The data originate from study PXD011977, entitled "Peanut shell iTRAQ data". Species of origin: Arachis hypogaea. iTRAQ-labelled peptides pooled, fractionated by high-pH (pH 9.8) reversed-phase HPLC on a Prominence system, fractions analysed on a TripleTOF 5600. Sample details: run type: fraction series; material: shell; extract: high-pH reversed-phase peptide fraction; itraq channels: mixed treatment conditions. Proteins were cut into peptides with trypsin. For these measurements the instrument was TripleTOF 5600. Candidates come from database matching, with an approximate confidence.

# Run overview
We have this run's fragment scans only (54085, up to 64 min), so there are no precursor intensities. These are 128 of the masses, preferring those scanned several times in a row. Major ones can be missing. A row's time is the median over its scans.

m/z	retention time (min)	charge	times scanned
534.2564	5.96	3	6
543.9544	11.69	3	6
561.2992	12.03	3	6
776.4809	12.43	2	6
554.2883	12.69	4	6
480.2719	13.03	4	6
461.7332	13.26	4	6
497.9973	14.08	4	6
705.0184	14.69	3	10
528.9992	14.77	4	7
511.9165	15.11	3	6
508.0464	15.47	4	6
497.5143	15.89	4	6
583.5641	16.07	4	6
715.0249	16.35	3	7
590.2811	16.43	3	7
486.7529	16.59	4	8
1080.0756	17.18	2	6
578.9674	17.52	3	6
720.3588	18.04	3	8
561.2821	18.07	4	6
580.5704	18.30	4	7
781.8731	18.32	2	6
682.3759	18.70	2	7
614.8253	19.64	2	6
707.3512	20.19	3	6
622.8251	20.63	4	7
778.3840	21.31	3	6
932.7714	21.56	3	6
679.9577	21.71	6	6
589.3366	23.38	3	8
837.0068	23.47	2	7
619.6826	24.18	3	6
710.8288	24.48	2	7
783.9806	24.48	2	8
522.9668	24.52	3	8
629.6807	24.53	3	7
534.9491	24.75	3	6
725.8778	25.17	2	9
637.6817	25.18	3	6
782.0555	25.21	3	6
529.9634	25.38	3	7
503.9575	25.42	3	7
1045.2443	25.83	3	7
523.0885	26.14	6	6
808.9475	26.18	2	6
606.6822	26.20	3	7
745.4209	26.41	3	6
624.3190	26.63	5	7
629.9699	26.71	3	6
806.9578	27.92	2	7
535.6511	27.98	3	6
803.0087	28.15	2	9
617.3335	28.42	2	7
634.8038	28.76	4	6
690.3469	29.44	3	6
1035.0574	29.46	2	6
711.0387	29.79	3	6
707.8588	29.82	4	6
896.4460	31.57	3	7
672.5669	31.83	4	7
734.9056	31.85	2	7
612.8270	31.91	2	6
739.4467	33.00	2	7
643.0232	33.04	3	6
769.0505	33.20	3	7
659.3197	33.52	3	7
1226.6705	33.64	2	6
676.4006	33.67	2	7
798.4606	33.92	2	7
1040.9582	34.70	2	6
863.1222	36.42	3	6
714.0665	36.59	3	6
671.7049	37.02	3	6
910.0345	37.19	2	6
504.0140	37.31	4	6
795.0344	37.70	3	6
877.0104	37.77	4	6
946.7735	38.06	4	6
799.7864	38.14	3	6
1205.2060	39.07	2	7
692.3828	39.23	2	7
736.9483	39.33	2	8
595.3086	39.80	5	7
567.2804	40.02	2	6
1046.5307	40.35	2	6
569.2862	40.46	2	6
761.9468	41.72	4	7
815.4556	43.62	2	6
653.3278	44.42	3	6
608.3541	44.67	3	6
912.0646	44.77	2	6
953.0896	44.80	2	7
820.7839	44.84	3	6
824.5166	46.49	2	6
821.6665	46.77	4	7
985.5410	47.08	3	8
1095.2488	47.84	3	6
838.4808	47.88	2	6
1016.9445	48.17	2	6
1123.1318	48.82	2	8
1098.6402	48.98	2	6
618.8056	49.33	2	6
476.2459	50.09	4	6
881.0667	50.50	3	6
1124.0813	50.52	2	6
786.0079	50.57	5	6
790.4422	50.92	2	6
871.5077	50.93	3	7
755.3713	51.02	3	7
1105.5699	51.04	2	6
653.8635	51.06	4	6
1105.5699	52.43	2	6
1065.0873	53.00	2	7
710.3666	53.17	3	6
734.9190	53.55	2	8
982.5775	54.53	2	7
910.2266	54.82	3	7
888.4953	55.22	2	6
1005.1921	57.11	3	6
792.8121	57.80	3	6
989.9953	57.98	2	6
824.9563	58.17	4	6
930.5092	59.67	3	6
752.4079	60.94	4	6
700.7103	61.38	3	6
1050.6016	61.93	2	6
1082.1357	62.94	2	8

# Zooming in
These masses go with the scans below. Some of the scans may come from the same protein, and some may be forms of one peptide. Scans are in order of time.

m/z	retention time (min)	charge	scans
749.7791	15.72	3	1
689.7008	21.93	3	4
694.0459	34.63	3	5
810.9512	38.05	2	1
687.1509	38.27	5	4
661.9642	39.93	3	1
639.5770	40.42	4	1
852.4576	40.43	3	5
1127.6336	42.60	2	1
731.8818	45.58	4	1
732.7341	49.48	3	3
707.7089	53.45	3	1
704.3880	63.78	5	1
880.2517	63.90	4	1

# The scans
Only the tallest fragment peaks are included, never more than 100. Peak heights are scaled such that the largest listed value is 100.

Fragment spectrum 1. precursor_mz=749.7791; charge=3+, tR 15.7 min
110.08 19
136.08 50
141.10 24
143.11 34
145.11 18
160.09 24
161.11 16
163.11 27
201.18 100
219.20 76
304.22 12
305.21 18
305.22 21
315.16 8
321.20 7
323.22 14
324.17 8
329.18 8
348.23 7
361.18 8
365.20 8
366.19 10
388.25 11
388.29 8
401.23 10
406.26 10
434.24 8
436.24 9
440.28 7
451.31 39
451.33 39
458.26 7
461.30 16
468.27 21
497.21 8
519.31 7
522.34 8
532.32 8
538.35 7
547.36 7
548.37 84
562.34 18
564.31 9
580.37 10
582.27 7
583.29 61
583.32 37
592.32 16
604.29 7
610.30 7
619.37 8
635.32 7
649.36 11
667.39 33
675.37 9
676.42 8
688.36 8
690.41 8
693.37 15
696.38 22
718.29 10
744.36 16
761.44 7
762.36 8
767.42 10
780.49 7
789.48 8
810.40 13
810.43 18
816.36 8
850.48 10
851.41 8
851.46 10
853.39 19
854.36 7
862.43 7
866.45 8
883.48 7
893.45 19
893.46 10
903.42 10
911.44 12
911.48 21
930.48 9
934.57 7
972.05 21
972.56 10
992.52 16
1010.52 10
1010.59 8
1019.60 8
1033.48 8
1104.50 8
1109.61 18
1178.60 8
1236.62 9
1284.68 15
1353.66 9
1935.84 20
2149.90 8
Leading candidate: [iTRAQ8plex]-YDLNTVVSAK[iTRAQ8plex]PK[iTRAQ8plex]
Match confidence: 99%
Peak annotations: tag ion 305.21 | a1 440.28 | y1 451.33 | b1 468.27 | y2 548.37 | b2 583.29 | b3 696.38 | b4 810.43 | b10++ 850.48 | a5 883.48 | b5-H2O 893.46 | b5 911.48 | b6-H2O 992.52 | b6 1010.52 | b7 1109.61

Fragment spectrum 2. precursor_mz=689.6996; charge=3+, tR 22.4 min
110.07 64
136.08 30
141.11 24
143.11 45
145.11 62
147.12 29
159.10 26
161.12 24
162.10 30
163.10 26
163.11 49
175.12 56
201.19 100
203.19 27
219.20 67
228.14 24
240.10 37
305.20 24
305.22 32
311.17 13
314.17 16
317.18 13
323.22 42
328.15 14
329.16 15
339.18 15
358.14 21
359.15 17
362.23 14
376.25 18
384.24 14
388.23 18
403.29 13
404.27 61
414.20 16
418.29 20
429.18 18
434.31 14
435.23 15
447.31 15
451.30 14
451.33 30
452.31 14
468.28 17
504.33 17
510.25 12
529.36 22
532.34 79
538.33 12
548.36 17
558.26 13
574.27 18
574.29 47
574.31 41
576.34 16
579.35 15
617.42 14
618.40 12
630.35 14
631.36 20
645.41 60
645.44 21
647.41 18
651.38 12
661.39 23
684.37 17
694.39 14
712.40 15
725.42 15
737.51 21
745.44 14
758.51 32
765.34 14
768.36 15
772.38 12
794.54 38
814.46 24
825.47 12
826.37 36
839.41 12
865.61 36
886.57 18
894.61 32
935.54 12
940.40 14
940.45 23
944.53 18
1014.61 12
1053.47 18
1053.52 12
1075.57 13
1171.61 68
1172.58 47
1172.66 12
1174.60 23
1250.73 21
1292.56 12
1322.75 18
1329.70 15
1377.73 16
Leading candidate: [iTRAQ8plex]-VQIIQQINHDGEVNR
Match confidence: 90%
Peak annotations: y3 388.23 | b1 404.27 | b2 532.34 | y5 574.29 | a3 617.42 | b3 645.41 | b4 758.51 | y7 826.37 | b5 886.57 | b6 1014.61 | y9 1053.52

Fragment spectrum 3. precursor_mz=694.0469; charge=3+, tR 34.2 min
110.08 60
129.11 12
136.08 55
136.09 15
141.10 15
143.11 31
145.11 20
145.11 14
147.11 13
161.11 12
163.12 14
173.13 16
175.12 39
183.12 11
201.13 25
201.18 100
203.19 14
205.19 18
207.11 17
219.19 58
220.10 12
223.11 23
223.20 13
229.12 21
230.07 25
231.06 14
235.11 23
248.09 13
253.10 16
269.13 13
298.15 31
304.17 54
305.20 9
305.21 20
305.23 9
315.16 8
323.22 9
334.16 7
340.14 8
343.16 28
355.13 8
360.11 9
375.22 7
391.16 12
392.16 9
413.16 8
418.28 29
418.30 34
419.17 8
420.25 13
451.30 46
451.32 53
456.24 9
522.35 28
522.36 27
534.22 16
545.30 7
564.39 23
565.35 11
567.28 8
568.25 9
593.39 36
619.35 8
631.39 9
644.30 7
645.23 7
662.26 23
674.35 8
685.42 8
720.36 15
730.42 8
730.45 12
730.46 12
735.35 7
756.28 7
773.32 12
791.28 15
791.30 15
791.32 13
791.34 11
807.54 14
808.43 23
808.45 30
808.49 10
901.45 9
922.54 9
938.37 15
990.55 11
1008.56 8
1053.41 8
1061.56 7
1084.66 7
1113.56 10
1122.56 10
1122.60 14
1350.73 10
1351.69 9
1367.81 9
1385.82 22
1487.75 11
Leading candidate: [iTRAQ8plex]-LFQDISNLDHAAK[iTRAQ8plex]
Match confidence: 90%
Peak annotations: tag ion 305.21 | b1 418.30 | y1 451.32 | y2 522.36 | y3 593.39 | y4 730.45 | b4 808.45 | b6-H2O 990.55 | b6 1008.56 | b7 1122.60 | b9 1350.73

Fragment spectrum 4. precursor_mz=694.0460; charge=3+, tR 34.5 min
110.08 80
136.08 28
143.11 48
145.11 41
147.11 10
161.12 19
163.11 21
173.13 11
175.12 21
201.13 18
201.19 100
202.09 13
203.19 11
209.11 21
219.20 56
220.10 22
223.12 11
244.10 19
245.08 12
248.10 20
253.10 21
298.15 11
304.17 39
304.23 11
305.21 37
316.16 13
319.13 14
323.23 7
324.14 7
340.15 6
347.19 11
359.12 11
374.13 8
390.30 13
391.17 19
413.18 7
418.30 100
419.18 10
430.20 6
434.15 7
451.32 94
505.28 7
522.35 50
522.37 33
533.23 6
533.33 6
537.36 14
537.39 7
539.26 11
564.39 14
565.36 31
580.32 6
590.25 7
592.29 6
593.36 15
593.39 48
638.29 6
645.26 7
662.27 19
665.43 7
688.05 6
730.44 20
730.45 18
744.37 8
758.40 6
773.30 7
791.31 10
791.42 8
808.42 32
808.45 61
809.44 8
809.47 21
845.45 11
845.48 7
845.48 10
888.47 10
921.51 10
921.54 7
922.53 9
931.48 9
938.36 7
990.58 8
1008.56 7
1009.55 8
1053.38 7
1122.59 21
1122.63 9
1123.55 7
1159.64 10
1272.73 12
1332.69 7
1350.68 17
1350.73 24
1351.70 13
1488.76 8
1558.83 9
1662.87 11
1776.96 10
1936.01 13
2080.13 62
Same precursor as scan 3 and at about the same time. Shared peaks include that scan's b1, b4, b6, b9, y1, y3 and y4.
Leading candidate: [iTRAQ8plex]-LFQDISNLDHAAK[iTRAQ8plex]
Match confidence: 99%
Peak annotations: tag ion 305.21 | a1 390.30 | b1 418.30 | DISN internal 430.20 | y1 451.32 | y2 522.35 | b2 565.36 | y8++ 580.32 | y3 593.39 | a3 665.43 | precursor-H2O+++ 688.05 | y4 730.45 | y11++ 758.40 | b4-NH3 791.42 | b4 808.45 | y5 845.48 | b5 921.54 | b6-H2O 990.58 | b6 1008.56 | b7 1122.63 | y8 1159.64 | y9 1272.73 | b9-H2O 1332.69 | b9 1350.73 | b11 1558.83 | y12 1662.87

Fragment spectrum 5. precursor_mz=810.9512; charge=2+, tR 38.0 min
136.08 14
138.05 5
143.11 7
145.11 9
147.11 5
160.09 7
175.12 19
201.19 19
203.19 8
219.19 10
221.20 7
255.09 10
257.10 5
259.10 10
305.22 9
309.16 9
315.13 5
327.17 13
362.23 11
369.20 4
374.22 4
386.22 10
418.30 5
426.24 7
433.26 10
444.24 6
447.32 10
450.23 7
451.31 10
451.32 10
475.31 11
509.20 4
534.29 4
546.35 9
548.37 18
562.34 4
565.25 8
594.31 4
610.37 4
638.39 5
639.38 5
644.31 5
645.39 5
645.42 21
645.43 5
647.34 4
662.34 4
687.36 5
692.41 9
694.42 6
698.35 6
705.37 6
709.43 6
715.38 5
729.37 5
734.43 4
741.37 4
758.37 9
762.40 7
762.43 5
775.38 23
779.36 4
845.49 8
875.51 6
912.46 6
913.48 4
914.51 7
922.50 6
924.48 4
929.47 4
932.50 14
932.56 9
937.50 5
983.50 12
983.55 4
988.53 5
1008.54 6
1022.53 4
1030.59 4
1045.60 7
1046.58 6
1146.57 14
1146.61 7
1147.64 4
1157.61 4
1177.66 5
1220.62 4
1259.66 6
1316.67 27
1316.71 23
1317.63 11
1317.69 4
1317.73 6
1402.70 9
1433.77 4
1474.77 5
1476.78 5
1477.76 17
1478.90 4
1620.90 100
Leading candidate: [iTRAQ8plex]-GLYAGYGSFLLR
Match confidence: 90%
Peak annotations: imm Y 136.08 | b1 362.23 | a2 447.32 | b2 475.31 | b3 638.39 | y6 692.41 | b4 709.43 | y9 983.55 | y10 1146.61 | b9 1220.62 | y11 1259.66 | precursor 1620.90

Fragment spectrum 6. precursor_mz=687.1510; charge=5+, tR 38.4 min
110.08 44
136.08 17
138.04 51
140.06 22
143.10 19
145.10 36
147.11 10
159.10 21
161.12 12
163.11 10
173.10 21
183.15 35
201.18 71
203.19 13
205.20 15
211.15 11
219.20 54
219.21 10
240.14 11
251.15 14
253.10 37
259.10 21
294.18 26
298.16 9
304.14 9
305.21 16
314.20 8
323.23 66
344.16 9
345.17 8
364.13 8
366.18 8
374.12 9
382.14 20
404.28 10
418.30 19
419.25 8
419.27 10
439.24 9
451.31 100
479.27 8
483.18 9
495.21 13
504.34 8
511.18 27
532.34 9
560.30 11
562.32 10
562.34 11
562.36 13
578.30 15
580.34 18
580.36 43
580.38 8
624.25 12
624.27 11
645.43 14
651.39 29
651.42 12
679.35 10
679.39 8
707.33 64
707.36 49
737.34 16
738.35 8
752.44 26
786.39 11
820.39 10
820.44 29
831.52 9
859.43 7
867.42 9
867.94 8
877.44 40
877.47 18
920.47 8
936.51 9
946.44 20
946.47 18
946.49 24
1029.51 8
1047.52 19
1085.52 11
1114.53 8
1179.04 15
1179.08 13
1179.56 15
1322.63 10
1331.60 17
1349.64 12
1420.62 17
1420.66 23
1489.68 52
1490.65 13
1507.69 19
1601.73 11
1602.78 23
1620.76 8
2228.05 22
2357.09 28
Leading candidate: [iTRAQ8plex]-M[Oxidation]GSSELGCTYASLILHDEEIPITAEK[iTRAQ8plex]
Match confidence: 85%
Peak annotations: tag ion 305.21 | LHD internal 366.18 | DEE internal 374.12 | y1 451.31 | HDEE internal 511.18 | y2-H2O 562.34 | b3-H2O 578.30 | y2 580.36 | y3 651.39 | y4 752.44 | b18++ 1114.53 | b19++ 1179.04 | b10-H2O 1331.60 | b11 1420.62 | b12-H2O 1489.68 | b12 1507.69 | b13 1620.76 | b18 2228.05 | b19 2357.09

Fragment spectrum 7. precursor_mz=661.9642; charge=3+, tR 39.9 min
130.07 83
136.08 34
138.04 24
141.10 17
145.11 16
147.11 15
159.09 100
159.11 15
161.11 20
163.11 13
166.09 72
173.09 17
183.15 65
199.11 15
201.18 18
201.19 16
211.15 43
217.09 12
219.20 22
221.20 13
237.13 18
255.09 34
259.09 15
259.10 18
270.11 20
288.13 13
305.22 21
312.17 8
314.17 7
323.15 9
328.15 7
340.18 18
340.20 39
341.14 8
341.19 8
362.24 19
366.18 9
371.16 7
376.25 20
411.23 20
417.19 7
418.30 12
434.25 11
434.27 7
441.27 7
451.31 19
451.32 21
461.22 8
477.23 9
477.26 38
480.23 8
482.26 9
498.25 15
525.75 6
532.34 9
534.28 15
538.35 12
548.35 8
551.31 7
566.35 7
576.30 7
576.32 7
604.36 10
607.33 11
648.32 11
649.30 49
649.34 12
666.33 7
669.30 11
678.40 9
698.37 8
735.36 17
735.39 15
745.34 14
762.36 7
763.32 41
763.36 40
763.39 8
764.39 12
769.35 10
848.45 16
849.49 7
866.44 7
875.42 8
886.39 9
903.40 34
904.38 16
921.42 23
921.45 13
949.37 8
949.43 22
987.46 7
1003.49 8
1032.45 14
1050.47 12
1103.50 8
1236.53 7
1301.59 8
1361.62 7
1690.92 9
Leading candidate: unassigned

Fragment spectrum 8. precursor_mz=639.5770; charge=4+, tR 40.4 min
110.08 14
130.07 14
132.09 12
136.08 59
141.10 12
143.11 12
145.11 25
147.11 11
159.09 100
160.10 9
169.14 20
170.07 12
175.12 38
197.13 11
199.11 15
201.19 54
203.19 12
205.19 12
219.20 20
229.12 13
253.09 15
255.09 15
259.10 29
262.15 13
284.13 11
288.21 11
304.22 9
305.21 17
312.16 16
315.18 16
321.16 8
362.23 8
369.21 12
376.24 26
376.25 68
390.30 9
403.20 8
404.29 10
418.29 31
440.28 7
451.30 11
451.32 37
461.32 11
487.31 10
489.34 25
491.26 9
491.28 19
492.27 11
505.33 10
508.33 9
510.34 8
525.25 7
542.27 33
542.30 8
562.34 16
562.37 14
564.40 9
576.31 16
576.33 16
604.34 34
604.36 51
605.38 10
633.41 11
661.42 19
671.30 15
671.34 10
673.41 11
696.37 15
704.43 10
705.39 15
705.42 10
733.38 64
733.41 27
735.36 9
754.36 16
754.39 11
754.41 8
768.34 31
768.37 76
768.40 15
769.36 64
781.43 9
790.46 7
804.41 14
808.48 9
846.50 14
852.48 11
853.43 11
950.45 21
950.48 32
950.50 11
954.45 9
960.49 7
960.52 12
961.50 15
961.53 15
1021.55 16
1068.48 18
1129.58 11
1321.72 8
Leading candidate: [iTRAQ8plex]-ISGVESSGLTVDGVPVDSYLTR
Match confidence: 90%
Peak annotations: y1 175.12 | tag ion 305.21 | a1 390.30 | b1 418.29 | b2-H2O 487.31 | b2 505.33 | b4 661.42 | y6 754.36 | b5 790.46 | y7 853.43 | y8 950.50 | b8 1021.55

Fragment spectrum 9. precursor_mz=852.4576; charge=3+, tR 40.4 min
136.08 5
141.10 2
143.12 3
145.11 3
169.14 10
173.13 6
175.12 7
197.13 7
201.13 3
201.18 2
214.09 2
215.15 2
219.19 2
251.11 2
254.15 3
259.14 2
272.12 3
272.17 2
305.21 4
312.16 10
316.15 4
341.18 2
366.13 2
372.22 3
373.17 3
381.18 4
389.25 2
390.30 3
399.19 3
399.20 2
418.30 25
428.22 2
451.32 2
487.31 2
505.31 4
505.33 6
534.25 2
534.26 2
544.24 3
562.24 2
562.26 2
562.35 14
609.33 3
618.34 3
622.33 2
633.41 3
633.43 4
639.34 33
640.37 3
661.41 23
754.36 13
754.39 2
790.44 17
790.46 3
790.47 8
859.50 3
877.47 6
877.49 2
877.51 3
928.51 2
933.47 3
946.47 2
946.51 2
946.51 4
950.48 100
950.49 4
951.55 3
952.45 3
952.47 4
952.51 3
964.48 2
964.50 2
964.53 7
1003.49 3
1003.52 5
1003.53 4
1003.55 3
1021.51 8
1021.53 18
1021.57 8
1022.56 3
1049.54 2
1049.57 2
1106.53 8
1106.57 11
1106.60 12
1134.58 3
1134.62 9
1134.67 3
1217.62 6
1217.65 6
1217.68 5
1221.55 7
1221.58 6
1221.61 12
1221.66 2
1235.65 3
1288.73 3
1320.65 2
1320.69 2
Same neutral mass as scan 8, at another charge and at about the same time. The peaks in common include that scan's b1, b2, b4, b5, b8, y6 and y8.
Leading candidate: [iTRAQ8plex]-ISGVESSGLTVDGVPVDSYLTR
Match confidence: 99%
Peak annotations: y2-NH3 259.14 | VDG internal 272.12 | DSY internal 366.13 | y3-NH3 372.22 | y3 389.25 | a1 390.30 | PVDS internal 399.19 | b1 418.30 | b2-H2O 487.31 | b2 505.33 | b3 562.35 | y5-NH3 622.33 | y5 639.34 | b4 661.41 | y6 754.36 | b5 790.46 | b6-H2O 859.50 | b6 877.49 | y8-NH3 933.47 | b7-H2O 946.51 | y8 950.49 | b7 964.53 | b8-H2O 1003.53 | b8 1021.53 | y9 1049.57 | y10 1106.57 | b9 1134.62 | b10-H2O 1217.68 | y11 1221.61 | y12 1320.69

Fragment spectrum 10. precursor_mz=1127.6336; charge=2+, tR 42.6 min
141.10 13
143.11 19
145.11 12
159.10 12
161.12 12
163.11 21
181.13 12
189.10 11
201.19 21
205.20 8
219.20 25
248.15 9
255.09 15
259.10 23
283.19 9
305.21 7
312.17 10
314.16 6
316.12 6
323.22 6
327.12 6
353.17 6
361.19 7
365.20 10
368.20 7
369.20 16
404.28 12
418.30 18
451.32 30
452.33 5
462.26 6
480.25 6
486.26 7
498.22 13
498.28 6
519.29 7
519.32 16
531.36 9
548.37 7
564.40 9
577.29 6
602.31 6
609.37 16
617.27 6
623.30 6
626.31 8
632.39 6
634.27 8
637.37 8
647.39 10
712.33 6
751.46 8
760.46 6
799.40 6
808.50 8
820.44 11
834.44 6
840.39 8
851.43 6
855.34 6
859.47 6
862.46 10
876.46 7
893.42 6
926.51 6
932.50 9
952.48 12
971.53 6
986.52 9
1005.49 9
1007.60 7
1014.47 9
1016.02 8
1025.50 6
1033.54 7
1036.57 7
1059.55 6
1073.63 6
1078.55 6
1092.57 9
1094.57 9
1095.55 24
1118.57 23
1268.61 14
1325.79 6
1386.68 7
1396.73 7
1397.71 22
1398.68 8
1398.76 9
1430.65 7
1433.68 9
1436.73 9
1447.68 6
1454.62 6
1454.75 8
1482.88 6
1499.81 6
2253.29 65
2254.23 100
Leading candidate: [iTRAQ8plex]-VDLEDELEGELVGTK[iTRAQ8plex]
Match confidence: 90%
Peak annotations: tag ion 305.21 | b1 404.28 | y1 451.32 | b2 519.32 | b3 632.39 | y13-H2O++ 859.47 | b5 876.46 | b6 1005.49 | y7 1007.60 | b7 1118.57 | b10 1433.68 | precursor 2254.23

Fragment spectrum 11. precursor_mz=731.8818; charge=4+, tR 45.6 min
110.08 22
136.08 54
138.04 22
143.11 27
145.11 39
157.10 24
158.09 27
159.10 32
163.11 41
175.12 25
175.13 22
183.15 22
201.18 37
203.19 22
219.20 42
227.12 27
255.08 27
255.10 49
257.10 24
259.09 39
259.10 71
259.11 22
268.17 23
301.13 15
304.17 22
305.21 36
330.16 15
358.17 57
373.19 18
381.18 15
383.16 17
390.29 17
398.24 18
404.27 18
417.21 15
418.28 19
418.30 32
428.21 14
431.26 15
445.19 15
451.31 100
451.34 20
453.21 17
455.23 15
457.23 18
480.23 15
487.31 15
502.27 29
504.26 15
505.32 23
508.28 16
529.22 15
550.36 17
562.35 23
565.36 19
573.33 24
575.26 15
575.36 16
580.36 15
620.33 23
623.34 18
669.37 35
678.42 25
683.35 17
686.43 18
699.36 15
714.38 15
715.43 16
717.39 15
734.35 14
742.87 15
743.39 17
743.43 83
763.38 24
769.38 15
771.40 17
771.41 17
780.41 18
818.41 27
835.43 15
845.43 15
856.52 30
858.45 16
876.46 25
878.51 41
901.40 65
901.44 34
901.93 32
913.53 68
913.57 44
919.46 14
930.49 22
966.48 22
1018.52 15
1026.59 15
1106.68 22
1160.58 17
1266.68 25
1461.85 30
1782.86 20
Leading candidate: [iTRAQ8plex]-ISPAIDHLDAM[Oxidation]DSDPLGLGLAVVER
Match confidence: 99%
Peak annotations: y1-NH3 158.09 | y1 175.12 | y2 304.17 | tag ion 305.21 | b1 418.30 | b2 505.32 | y11++ 562.35 | y5 573.33 | b10++ 669.37 | y6 686.43 | y7 743.43 | y8 856.52 | b14++ 901.44 | y9 913.53 | y11-NH3 1106.68 | b9 1266.68

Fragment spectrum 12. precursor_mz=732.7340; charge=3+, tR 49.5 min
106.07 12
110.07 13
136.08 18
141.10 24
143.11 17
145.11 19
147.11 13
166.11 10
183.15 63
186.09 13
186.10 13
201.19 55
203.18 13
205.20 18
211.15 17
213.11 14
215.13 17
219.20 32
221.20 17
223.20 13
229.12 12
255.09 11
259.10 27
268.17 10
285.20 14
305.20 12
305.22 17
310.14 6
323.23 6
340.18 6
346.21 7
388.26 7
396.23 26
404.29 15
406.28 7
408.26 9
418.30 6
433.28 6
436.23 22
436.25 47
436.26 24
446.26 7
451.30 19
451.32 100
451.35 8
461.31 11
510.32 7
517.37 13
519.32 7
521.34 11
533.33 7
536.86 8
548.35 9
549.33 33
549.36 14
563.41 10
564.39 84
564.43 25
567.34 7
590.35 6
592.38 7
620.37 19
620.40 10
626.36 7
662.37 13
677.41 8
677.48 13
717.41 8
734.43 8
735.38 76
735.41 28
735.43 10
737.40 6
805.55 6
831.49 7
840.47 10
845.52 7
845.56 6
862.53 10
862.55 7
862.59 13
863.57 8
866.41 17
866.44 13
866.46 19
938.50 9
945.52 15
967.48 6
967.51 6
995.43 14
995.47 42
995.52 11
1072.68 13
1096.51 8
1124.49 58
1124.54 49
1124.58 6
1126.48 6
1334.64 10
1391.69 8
Leading candidate: [iTRAQ8plex]-MLADMEEPIGQILK[iTRAQ8plex]
Match confidence: 99%
Peak annotations: EPI internal 340.18 | PIGQ internal 396.23 | a1 408.26 | b1 436.25 | y1 451.32 | a2 521.34 | y7++ 536.86 | b2 549.33 | y2 564.39 | a3 592.38 | b3 620.37 | y3 677.48 | b4 735.41 | y4 805.55 | y5-NH3 845.56 | y5 862.55 | b5 866.44 | b6 995.47 | b7 1124.54 | b9 1334.64 | b10 1391.69

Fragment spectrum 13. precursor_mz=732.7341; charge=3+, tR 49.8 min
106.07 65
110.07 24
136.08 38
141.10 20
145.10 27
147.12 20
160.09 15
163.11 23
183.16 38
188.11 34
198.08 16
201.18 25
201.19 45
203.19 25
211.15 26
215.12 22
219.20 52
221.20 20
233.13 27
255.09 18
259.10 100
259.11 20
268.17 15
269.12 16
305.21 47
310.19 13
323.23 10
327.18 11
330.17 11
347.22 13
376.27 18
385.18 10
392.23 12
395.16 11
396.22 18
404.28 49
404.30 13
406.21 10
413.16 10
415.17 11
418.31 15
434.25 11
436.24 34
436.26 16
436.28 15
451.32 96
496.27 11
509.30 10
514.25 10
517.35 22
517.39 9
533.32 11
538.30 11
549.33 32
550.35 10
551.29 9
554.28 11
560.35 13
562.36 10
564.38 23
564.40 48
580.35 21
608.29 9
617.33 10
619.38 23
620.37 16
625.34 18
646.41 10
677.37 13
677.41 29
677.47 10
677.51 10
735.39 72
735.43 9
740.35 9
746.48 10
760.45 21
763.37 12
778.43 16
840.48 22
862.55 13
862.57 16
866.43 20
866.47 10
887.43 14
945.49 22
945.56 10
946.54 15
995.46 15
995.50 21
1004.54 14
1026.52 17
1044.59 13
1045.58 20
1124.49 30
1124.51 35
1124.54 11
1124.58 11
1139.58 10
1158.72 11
The same precursor as scan 12 and at about the same time. Recurring here: scan 12's b1, b2, b3, b5, b7, y1, y2 and y3.
Leading candidate: [iTRAQ8plex]-MLADMEEPIGQILK[iTRAQ8plex]
Match confidence: 99%
Peak annotations: tag ion 305.21 | b1 436.26 | y1 451.32 | b2 549.33 | y2 564.40 | b3 620.37 | y3 677.47 | b4 735.39 | y5 862.57 | b5 866.43 | b6 995.50 | b7 1124.51

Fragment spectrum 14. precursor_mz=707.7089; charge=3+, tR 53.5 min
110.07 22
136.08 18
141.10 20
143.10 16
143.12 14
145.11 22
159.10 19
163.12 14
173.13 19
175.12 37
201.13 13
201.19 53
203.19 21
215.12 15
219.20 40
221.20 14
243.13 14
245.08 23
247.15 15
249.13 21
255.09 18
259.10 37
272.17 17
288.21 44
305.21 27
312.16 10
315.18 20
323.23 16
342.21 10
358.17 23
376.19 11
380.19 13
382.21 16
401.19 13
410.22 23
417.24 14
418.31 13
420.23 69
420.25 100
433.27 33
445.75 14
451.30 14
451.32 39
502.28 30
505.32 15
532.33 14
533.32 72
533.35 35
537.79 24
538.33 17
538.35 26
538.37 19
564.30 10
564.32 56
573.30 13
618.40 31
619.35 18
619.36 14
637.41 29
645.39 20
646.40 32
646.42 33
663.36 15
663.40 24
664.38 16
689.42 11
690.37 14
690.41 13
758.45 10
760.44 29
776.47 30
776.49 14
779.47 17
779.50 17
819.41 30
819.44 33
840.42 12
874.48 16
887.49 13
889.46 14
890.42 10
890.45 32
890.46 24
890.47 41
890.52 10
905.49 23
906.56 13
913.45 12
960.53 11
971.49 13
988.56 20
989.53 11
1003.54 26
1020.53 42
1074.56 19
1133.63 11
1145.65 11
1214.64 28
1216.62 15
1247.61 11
Leading candidate: [iTRAQ8plex]-DLINNGGLDELVFELR
Match confidence: 99%
Peak annotations: y2 288.21 | tag ion 305.21 | y3 417.24 | b1 420.25 | a2 505.32 | b2 533.32 | y4 564.32 | a3 618.40 | b3 646.40 | y5 663.40 | y6-H2O 758.45 | b4 760.44 | y6 776.47 | b5 874.48 | y7-H2O 887.49 | y7 905.49 | y8 1020.53 | y9 1133.63 | b9 1216.62

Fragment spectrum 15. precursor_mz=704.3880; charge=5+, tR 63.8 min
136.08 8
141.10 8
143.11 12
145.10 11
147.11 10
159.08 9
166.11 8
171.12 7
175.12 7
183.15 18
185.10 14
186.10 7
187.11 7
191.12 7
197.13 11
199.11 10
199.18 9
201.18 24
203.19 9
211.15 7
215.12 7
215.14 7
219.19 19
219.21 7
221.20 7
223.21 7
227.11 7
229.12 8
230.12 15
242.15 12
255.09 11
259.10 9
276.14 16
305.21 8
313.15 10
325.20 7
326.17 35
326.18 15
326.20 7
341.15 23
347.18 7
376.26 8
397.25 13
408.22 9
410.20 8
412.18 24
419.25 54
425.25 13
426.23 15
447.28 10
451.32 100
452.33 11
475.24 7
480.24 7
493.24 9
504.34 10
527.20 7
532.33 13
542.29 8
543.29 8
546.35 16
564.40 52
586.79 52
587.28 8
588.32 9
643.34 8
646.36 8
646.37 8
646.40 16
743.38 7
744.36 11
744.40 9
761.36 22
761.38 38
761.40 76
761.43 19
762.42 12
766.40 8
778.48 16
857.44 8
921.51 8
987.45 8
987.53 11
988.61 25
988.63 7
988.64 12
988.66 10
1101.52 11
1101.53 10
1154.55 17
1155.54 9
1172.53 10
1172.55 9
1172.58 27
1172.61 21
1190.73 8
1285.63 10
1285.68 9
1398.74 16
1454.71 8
Leading candidate: [iTRAQ8plex]-NLNDPENAIIGAFAGALTGAITTPLDVIK[iTRAQ8plex]
Match confidence: 90%
Peak annotations: PLD internal 326.17 | PENA internal 412.18 | b1 419.25 | y1 451.32 | a2 504.34 | b2 532.33 | y2 564.40 | b3 646.37 | b4 761.40 | y4 778.48 | y6 988.63 | b7 1101.53 | b8-H2O 1154.55 | b8-NH3 1155.54 | b8 1172.58 | y8 1190.73 | b9 1285.68 | b10 1398.74

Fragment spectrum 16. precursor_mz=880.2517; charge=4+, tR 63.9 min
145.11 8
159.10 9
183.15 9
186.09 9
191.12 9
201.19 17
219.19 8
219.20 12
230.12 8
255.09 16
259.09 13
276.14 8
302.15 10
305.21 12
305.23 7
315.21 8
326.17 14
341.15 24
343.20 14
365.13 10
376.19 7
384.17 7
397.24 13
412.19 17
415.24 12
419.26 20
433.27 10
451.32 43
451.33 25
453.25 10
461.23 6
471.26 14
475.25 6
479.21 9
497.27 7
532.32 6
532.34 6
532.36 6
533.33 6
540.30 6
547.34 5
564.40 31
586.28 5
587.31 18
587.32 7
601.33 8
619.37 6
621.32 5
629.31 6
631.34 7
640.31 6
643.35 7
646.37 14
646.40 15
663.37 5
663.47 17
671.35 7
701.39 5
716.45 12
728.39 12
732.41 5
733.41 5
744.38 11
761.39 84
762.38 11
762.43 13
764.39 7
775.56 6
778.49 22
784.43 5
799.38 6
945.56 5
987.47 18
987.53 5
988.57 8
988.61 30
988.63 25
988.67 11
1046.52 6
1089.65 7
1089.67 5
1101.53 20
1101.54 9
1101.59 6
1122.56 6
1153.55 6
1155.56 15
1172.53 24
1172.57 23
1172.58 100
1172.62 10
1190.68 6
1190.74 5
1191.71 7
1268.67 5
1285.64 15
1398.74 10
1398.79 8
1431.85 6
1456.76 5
Same neutral mass as scan 15, at another charge and at about the same time. Recurring here: scan 15's b7, b8, b10, y1, y2, y4, y6 and y8.
Leading candidate: [iTRAQ8plex]-NLNDPENAIIGAFAGALTGAITTPLDVIK[iTRAQ8plex]
Match confidence: 99%
Peak annotations: tag ion 305.21 | PLD internal 326.17 | GALT internal 343.20 | b1 419.26 | y1 451.32 | b2 532.34 | y2 564.40 | b3 646.37 | y3 663.47 | y11++ 716.45 | b4-NH3 744.38 | y4 778.49 | y6 988.63 | y7 1089.67 | b7 1101.54 | b8-NH3 1155.56 | b8 1172.58 | y8 1190.74 | b10 1398.74 | y11 1431.85

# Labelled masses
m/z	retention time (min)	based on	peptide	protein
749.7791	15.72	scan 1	[iTRAQ8plex]-YDLNTVVSAK[iTRAQ8plex]PK[iTRAQ8plex]	16 kDa subunit of oxygen evolving system of photosystem II (A0A445EH87)
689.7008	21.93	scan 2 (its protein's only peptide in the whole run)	[iTRAQ8plex]-VQIIQQINHDGEVNR	Histone-binding protein RBBP4-like N-terminal domain-containing protein (A0A445DM15) (rests on one peptide)
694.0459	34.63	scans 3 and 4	[iTRAQ8plex]-LFQDISNLDHAAK[iTRAQ8plex]	16 kDa subunit of oxygen evolving system of photosystem II (A0A445EH87)
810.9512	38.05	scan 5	[iTRAQ8plex]-GLYAGYGSFLLR	S-adenosylmethionine carrier 1 (A0A444ZXY0)
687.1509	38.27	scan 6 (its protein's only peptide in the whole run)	[iTRAQ8plex]-M[Oxidation]GSSELGCTYASLILHDEEIPITAEK[iTRAQ8plex]	60S acidic ribosomal protein (A0A445B6A4) (rests on one peptide)
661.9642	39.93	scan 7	unassigned	-
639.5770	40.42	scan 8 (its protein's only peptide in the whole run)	[iTRAQ8plex]-ISGVESSGLTVDGVPVDSYLTR	V-type proton ATPase subunit C (A0A444YS81) (rests on one peptide)
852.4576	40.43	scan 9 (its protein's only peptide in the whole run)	[iTRAQ8plex]-ISGVESSGLTVDGVPVDSYLTR	V-type proton ATPase subunit C (A0A444YS81) (rests on one peptide)
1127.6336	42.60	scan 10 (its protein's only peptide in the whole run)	[iTRAQ8plex]-VDLEDELEGELVGTK[iTRAQ8plex]	Nuclear pore complex protein NUP214 (A0A445APB5) (rests on one peptide)
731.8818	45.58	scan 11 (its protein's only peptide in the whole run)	[iTRAQ8plex]-ISPAIDHLDAM[Oxidation]DSDPLGLGLAVVER	NADH:flavin oxidoreductase/NADH oxidase N-terminal domain-containing protein (A0A444WMX5) (rests on one peptide)
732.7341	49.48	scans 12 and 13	[iTRAQ8plex]-MLADMEEPIGQILK[iTRAQ8plex]	Uncharacterized protein (A0A445AJK4)
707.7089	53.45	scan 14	[iTRAQ8plex]-DLINNGGLDELVFELR	Uncharacterized protein (A0A445AJK4)
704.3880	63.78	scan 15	[iTRAQ8plex]-NLNDPENAIIGAFAGALTGAITTPLDVIK[iTRAQ8plex]	S-adenosylmethionine carrier 1 (A0A444ZXY0)
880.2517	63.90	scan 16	[iTRAQ8plex]-NLNDPENAIIGAFAGALTGAITTPLDVIK[iTRAQ8plex]	S-adenosylmethionine carrier 1 (A0A444ZXY0)

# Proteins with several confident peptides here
- Scans 1, 3 and 4: 2 peptides of 16 kDa subunit of oxygen evolving system of photosystem II (Ahy_A02g009518, A0A445EH87). These scans cover residues 174-185 and 198-210 of its 236 residues.
- Scans 5, 15 and 16: 2 peptides of S-adenosylmethionine carrier 1 (Ahy_B03g063535, A0A444ZXY0). These scans cover residues 185-196 and 222-250 of its 326 residues.
- Scans 12, 13 and 14: 2 peptides of Uncharacterized protein (Ahy_B02g060824, A0A445AJK4). These scans cover residues 44-57 and 223-238 of its 386 residues.